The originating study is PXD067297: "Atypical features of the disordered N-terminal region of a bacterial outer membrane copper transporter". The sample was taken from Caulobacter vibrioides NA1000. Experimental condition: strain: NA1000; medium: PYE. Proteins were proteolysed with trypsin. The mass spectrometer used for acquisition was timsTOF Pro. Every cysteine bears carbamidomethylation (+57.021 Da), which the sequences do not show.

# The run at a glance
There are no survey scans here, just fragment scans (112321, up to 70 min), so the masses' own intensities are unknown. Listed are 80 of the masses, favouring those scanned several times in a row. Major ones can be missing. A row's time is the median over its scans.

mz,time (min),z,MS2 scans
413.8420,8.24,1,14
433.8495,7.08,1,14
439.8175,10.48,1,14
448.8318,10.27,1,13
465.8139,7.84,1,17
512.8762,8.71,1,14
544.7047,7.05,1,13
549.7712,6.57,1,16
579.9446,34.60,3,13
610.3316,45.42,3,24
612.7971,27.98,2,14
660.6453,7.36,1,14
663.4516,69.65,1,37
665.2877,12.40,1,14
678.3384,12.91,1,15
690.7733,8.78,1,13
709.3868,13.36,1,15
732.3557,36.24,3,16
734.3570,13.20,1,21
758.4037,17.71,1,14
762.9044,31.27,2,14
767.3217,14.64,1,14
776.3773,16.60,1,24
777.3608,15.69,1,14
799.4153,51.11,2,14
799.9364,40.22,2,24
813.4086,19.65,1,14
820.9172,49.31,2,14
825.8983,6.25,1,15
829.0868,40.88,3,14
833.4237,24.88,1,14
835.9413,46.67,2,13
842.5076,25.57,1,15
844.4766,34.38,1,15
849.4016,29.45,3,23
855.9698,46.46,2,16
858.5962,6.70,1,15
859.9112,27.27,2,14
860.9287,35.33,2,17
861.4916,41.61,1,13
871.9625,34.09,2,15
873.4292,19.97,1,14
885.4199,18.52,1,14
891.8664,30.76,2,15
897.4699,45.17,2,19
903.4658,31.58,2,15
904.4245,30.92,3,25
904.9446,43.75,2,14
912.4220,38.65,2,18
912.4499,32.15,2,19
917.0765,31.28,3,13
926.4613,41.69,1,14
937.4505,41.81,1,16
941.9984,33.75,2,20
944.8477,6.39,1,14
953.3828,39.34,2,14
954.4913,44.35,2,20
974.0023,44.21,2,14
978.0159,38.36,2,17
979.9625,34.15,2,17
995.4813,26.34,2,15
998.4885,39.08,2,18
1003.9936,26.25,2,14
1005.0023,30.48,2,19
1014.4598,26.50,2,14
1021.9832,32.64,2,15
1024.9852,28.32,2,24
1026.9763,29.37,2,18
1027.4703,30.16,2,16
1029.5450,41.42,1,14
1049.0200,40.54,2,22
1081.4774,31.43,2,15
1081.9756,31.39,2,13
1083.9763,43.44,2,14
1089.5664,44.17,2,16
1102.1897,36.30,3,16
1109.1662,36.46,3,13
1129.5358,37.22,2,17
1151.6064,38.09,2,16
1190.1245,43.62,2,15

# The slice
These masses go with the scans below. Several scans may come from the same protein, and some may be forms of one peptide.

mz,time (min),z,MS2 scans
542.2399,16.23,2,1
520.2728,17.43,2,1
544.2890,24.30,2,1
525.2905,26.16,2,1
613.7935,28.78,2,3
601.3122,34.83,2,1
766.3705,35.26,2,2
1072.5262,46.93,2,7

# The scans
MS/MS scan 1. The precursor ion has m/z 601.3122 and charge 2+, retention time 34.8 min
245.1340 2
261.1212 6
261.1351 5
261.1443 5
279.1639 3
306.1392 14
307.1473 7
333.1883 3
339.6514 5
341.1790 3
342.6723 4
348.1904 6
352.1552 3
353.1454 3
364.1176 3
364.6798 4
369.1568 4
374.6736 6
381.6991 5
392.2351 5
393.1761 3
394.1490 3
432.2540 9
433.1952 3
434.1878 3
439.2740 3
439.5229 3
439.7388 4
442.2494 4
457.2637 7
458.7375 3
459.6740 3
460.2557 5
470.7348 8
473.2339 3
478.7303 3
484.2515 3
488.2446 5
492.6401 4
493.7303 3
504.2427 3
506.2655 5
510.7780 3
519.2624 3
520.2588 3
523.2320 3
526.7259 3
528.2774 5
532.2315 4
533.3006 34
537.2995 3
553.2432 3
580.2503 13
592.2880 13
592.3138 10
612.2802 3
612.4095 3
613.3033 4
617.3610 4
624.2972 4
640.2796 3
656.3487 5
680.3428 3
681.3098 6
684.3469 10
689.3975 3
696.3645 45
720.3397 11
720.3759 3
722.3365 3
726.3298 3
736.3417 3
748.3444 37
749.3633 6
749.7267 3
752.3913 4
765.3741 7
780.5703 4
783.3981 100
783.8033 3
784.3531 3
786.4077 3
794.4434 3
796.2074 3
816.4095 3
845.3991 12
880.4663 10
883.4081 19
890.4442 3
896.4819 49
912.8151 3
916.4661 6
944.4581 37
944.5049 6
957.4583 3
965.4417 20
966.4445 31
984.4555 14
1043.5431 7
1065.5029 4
Best candidate: TGFLSYTVTGR
Assignment confidence: 99%
Alternative assignments: -
Protein: TonB dependent receptor (CCNA_02743, A0A0H3C9W4)
Explained peaks: 306.1392 b3; 333.1883 y3; 348.1904 int FLS; 432.2540 y4; 439.7388 y8-H2O^2+; 488.2446 b5-H2O; 506.2655 b5; 533.3006 y5; 592.3138 parent-H2O^2+; 696.3645 y6; 765.3741 y7-H2O; 783.3981 y7; 896.4819 y8; 1043.5431 y9

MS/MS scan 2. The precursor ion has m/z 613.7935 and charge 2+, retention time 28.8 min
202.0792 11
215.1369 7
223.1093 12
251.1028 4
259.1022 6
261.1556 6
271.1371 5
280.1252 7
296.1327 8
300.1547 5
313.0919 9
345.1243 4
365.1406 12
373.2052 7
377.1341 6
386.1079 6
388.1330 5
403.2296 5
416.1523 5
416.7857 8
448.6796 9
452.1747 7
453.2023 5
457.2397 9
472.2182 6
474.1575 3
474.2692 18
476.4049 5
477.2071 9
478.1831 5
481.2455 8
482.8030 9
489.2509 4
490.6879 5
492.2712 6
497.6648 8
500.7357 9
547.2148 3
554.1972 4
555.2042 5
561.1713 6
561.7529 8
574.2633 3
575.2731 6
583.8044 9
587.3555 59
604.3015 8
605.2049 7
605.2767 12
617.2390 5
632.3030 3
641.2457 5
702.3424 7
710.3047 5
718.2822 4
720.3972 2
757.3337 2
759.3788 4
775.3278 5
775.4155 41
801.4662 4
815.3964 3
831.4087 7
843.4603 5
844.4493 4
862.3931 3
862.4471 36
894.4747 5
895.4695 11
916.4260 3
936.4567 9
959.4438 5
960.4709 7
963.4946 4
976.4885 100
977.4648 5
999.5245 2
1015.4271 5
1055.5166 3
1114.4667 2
Best candidate: SYNSGMIALDR
Assignment confidence: 99%
Alternative assignments: -
Protein: TonB dependent receptor (CCNA_02743, A0A0H3C9W4)
Explained peaks: 223.1093 a2; 251.1028 b2; 259.1022 int NSG; 300.1547 int ALD; 365.1406 b3; 403.2296 y3; 452.1747 b4; 457.2397 y4-NH3; 474.2692 y4; 587.3555 y5; 605.2767 parent-NH3^2+; 775.4155 y7; 844.4493 y8-H2O; 862.4471 y8; 976.4885 y9

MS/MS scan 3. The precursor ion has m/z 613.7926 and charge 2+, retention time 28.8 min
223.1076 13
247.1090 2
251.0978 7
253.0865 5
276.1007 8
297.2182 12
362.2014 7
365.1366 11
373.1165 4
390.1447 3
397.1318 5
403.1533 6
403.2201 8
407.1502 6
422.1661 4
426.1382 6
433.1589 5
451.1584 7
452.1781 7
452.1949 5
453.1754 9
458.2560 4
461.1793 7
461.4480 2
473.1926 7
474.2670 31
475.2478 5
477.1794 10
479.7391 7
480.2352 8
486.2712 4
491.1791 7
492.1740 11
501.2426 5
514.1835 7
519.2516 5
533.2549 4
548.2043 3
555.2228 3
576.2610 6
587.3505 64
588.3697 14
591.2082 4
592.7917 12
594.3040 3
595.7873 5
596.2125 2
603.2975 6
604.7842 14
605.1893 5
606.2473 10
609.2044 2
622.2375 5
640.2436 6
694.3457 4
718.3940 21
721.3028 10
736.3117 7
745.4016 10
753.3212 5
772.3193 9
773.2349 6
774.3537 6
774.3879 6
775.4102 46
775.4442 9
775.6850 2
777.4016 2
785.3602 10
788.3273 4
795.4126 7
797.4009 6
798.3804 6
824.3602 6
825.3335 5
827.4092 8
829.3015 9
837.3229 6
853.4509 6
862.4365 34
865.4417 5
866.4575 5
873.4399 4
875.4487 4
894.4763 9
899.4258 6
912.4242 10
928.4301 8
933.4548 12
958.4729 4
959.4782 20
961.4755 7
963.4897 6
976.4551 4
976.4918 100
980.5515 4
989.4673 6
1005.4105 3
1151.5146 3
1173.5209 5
The same precursor as scan 2 and at about the same time. The peaks in common include scan 2's b2, b4, y4, y5, y7, y8 and y9.
Best candidate: SYNSGMIALDR
Assignment confidence: 99%
Alternative assignments: -
Protein: TonB dependent receptor (CCNA_02743, A0A0H3C9W4)
Explained peaks: 223.1076 a2; 251.0978 b2; 276.1007 int SGM; 390.1447 int NSGM; 422.1661 int YNSG; 452.1781 b4; 474.2670 y4; 479.7391 y9-H2O^2+; 480.2352 y9-NH3^2+; 491.1791 b5-H2O; 492.1740 b5-NH3; 587.3505 y5; 604.7842 parent-H2O^2+; 622.2375 b6-H2O; 640.2436 b6; 718.3940 y6; 736.3117 b7-NH3; 753.3212 b7; 775.4102 y7; 824.3602 b8; 862.4365 y8; 958.4729 y9-H2O; 959.4782 y9-NH3; 976.4918 y9

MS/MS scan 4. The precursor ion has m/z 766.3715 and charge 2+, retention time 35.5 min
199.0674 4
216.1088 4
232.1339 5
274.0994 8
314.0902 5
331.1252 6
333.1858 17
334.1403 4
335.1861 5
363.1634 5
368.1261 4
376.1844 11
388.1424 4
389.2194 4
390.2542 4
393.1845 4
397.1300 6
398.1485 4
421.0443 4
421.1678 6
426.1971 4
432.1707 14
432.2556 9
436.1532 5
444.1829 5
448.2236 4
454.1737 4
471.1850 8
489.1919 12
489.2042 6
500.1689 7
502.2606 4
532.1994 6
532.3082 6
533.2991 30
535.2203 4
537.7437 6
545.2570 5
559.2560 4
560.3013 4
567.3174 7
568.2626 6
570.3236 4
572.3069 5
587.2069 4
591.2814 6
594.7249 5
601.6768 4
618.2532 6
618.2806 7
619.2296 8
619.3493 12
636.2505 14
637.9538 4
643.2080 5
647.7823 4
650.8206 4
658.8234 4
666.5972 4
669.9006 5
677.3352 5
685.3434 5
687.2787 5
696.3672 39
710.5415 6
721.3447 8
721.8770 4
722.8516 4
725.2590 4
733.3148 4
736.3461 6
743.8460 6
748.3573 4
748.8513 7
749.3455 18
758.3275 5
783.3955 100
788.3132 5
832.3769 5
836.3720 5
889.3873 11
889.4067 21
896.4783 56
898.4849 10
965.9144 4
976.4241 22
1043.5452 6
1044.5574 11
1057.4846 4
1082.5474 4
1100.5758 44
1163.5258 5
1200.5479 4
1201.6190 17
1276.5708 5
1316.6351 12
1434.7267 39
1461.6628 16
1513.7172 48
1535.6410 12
Compared with scan 1, the neutral mass is about 330.12 Da heavier. Shared peaks include that scan's y3, y4, y5, y6, y7, y8 and y9. Shifted by that mass: that scan's b3 to 636.2505 (b6 here), b5 to 836.3720 (b8 here).
Best candidate: SQDTGFLSYTVTGR
Assignment confidence: 99%
Alternative assignments: -
Protein: TonB dependent receptor (CCNA_02743, A0A0H3C9W4)
Explained peaks: 199.0674 b2-NH3; 274.0994 int DTG; 331.1252 b3; 333.1858 y3; 421.1678 int DTGF; 432.1707 b4; 432.2556 y4; 471.1850 b5-H2O; 489.1919 b5; 533.2991 y5; 618.2532 b6-H2O; 619.2296 b6-NH3; 636.2505 b6; 658.8234 y12^2+; 696.3672 y6; 721.3447 a7; 722.8516 y13^2+; 749.3455 b7; 783.3955 y7; 836.3720 b8; 896.4783 y8; 1043.5452 y9; 1082.5474 y10-H2O; 1100.5758 y10; 1201.6190 y11; 1316.6351 y12

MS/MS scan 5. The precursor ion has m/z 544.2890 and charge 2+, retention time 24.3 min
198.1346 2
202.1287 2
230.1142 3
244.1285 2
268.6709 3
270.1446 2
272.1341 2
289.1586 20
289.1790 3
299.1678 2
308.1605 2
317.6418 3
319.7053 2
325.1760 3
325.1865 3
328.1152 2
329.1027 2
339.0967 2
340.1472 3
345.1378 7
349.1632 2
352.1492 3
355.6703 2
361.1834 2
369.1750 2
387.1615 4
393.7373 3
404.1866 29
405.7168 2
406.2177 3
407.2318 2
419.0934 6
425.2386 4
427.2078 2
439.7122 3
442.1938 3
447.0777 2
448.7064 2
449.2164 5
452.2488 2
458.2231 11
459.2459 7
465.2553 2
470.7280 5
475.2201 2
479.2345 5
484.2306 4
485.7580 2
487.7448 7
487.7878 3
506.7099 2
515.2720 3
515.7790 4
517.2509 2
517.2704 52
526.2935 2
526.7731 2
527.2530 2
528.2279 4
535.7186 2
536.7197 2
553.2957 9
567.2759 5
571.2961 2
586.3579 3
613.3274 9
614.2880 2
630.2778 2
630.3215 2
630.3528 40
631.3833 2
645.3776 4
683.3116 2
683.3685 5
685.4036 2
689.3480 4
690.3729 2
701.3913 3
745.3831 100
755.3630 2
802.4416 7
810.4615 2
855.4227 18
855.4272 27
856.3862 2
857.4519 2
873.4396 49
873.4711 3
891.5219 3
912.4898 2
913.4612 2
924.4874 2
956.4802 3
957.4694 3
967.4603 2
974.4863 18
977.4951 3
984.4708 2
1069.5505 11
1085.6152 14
Best candidate: LTQDLIDNR
Assignment confidence: 99%
Alternative assignments: -
Protein: TonB dependent receptor (CCNA_02743, A0A0H3C9W4)
Explained peaks: 230.1142 int TQ; 272.1341 y2-NH3; 289.1586 y2; 325.1865 b3-H2O; 345.1378 int TQD; 387.1615 y3-NH3; 404.1866 y3; 458.2231 b4; 479.2345 y8-NH3^2+; 487.7448 y8^2+; 517.2704 y4; 553.2957 b5-H2O; 613.3274 y5-NH3; 630.3528 y5; 745.3831 y6; 855.4272 y7-H2O; 873.4396 y7; 913.4612 b8; 956.4802 y8-H2O; 957.4694 y8-NH3; 974.4863 y8

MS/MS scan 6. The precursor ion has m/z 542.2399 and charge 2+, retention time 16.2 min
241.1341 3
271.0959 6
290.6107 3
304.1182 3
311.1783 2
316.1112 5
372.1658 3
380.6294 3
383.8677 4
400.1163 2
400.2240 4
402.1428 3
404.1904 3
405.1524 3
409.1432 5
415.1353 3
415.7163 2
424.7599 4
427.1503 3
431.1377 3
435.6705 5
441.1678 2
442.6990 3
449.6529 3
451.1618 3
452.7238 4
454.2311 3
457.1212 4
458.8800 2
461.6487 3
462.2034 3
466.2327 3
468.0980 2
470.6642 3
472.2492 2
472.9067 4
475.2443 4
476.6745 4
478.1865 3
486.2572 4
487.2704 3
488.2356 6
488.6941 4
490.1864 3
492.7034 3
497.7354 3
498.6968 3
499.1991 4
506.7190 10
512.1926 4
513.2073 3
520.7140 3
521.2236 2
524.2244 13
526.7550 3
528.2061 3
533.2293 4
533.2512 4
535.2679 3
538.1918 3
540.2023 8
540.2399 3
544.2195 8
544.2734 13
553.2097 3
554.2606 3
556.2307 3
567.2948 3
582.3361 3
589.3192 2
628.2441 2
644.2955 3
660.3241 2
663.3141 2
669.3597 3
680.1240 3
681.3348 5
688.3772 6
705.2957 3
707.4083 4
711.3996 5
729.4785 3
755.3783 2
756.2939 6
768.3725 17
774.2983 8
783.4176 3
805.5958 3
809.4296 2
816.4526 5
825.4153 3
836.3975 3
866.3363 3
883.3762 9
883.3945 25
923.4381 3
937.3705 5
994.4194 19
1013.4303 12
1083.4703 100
Best candidate: AEDSHSFYK
Assignment confidence: 99%
Alternative assignments: -
Protein: TonB dependent receptor (CCNA_02743, A0A0H3C9W4)
Explained peaks: 316.1112 b3; 372.1658 int HSF; 506.7190 y8^2+; 533.2293 parent-H2O^2+; 540.2023 b5; 544.2734 y4; 663.3141 y5-H2O; 681.3348 y5; 756.2939 b7-H2O; 768.3725 y6; 774.2983 b7; 883.3945 y7; 937.3705 b8; 994.4194 y8-H2O; 1083.4703 parent

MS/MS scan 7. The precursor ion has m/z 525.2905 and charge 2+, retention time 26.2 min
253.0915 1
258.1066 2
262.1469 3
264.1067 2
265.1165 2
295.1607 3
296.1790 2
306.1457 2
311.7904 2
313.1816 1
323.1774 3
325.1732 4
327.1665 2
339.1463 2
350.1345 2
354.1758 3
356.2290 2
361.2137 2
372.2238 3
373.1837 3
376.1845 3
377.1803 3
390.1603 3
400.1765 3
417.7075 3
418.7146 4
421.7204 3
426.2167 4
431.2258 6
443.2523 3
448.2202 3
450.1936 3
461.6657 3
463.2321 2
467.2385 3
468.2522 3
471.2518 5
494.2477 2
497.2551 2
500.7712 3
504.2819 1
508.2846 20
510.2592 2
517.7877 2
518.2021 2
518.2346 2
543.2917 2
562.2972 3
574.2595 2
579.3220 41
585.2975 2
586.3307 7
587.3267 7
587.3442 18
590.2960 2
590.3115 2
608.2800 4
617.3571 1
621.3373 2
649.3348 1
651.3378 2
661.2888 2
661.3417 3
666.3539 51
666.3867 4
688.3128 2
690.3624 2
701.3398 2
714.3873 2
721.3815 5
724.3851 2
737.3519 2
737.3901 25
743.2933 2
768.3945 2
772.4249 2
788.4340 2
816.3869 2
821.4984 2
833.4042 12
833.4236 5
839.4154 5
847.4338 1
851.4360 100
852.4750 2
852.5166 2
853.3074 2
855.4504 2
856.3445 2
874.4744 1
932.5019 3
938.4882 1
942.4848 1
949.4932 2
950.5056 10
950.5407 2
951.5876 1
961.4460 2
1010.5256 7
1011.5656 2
Best candidate: VVNASAFVSR
Assignment confidence: 99%
Alternative assignments: -
Protein: TonB dependent receptor (CCNA_02743, A0A0H3C9W4)
Explained peaks: 262.1469 y2; 306.1457 int SAF; 313.1816 b3; 325.1732 y6-NH3^2+; 361.2137 y3; 377.1803 int ASAF; 417.7075 y8-NH3^2+; 426.2167 y8^2+; 467.2385 y9-NH3^2+; 471.2518 b5; 508.2846 y4; 562.2972 y5-NH3; 579.3220 y5; 649.3348 y6-NH3; 666.3539 y6; 737.3901 y7; 788.4340 b8; 833.4236 y8-H2O; 851.4360 y8; 932.5019 y9-H2O; 950.5056 y9

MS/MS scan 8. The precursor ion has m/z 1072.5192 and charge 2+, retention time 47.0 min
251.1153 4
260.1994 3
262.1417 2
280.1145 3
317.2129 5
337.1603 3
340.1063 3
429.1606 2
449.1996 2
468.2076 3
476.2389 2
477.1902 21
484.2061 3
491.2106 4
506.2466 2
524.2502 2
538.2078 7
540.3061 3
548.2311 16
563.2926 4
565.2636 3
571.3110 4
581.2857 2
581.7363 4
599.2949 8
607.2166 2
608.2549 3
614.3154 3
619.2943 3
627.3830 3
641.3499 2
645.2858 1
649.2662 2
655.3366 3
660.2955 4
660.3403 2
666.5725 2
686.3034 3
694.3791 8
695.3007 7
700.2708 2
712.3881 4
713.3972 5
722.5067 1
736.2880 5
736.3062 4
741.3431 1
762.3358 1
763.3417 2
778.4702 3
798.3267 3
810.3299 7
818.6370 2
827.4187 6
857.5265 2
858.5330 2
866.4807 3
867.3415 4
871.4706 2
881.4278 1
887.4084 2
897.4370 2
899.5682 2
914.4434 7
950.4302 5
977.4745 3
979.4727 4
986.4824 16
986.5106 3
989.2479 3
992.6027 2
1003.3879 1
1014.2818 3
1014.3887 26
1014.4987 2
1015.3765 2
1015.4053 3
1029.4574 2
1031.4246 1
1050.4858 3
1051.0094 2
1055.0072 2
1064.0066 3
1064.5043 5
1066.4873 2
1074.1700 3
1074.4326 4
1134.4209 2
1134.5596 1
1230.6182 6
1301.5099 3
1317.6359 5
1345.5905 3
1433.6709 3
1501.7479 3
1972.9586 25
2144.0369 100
Best candidate: ATPTDIIDSPFDDEPGGVGLK
Assignment confidence: 90%
Alternative assignments: -
Protein: TonB dependent receptor (CCNA_02743, A0A0H3C9W4)
Explained peaks: 260.1994 y2; 317.2129 y3; 468.2076 b5-H2O; 571.3110 a6; 581.2857 b6-H2O; 599.2949 b6; 627.3830 y7; 694.3791 b7-H2O; 712.3881 b7; 827.4187 b8; 914.4434 b9; 977.4745 y19-H2O^2+; 986.4824 y10; 1064.0066 parent-NH3^2+; 1064.5043 parent-NH3^2+ M+1; 1230.6182 y12; 1317.6359 y13; 2144.0369 parent

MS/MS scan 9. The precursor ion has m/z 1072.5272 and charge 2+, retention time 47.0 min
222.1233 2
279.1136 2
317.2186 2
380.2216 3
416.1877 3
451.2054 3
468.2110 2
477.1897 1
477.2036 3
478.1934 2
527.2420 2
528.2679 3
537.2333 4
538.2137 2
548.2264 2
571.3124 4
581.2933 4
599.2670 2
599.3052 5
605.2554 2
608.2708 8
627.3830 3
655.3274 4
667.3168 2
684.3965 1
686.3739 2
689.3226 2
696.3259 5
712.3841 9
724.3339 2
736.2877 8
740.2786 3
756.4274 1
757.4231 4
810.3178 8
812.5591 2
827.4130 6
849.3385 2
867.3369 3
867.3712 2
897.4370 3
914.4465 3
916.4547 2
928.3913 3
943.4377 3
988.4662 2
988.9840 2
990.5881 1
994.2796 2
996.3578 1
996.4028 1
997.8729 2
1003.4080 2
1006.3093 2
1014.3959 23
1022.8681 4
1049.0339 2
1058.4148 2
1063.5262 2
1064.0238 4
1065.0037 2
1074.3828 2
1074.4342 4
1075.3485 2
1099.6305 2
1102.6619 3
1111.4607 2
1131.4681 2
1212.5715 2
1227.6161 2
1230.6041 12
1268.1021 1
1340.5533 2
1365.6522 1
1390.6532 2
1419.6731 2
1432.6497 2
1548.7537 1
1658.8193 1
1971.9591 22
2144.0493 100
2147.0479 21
The same precursor as scan 8 and at about the same time. The peaks in common include that scan's b6, b7, b8, b9, y3, y7 and y12.
Best candidate: ATPTDIIDSPFDDEPGGVGLK
Assignment confidence: 90%
Alternative assignments: -
Protein: TonB dependent receptor (CCNA_02743, A0A0H3C9W4)
Explained peaks: 317.2186 y3; 468.2110 b5-H2O; 571.3124 a6; 581.2933 b6-H2O; 599.3052 b6; 627.3830 y7; 655.3274 int PTDIID; 684.3965 a7; 712.3841 b7; 756.4274 y8; 827.4130 b8; 914.4465 b9; 1063.5262 parent-H2O^2+; 1064.0238 parent-NH3^2+; 1212.5715 y12-H2O; 1230.6041 y12; 1432.6497 y14; 1658.8193 y16; 1971.9591 y19; 2144.0493 parent

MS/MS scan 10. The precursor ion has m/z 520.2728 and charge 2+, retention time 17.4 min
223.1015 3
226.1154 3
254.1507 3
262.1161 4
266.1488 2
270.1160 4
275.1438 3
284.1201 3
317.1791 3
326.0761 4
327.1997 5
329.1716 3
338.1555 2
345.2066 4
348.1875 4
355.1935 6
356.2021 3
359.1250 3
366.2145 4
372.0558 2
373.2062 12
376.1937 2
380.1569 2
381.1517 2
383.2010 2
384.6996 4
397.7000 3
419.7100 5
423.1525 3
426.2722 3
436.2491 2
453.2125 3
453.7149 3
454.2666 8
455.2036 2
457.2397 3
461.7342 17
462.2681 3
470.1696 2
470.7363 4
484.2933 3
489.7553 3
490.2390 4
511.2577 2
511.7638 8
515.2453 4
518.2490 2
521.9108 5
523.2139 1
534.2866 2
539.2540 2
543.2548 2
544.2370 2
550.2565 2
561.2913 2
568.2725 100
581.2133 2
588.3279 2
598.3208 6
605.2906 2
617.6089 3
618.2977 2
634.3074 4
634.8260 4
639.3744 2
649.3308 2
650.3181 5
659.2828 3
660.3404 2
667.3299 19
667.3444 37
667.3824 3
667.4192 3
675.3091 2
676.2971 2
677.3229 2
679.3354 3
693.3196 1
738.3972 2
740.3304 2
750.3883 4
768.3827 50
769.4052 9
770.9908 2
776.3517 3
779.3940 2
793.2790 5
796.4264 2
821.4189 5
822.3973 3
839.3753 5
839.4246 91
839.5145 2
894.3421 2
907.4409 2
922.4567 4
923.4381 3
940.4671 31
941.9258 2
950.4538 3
Best candidate: VTATVGSYNK
Assignment confidence: 99%
Alternative assignments: -
Protein: TonB dependent receptor (CCNA_02743, A0A0H3C9W4)
Explained peaks: 254.1507 b3-H2O; 355.1935 b4-H2O; 373.2062 b4; 384.6996 y7^2+; 454.2666 b5-H2O; 461.7342 y9-H2O^2+; 470.7363 y9^2+; 511.2577 y4; 511.7638 parent-NH3^2+; 550.2565 y5-H2O; 568.2725 y5; 598.3208 b7-H2O; 649.3308 y6-H2O; 650.3181 y6-NH3; 667.3444 y6; 750.3883 y7-H2O; 768.3827 y7; 779.3940 b8; 821.4189 y8-H2O; 822.3973 y8-NH3; 839.4246 y8; 922.4567 y9-H2O; 923.4381 y9-NH3; 940.4671 y9

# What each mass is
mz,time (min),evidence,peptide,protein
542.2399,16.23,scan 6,AEDSHSFYK,TonB dependent receptor (A0A0H3C9W4)
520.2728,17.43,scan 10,VTATVGSYNK,TonB dependent receptor (A0A0H3C9W4)
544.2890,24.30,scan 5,LTQDLIDNR,TonB dependent receptor (A0A0H3C9W4)
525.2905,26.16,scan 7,VVNASAFVSR,TonB dependent receptor (A0A0H3C9W4)
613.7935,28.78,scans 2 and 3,SYNSGMIALDR,TonB dependent receptor (A0A0H3C9W4)
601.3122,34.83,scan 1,TGFLSYTVTGR,TonB dependent receptor (A0A0H3C9W4)
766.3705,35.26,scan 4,SQDTGFLSYTVTGR,TonB dependent receptor (A0A0H3C9W4)
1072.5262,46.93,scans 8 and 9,ATPTDIIDSPFDDEPGGVGLK,TonB dependent receptor (A0A0H3C9W4)

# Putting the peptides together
- Scans 1, 2, 3, 4, 5, 6, 7, 8, 9 and 10: 8 peptides of TonB dependent receptor (CCNA_02743, A0A0H3C9W4). These scans cover residues 184-193, 219-227, 271-279, 434-444, 451-471, 511-524 and 747-756 of its 802 residues.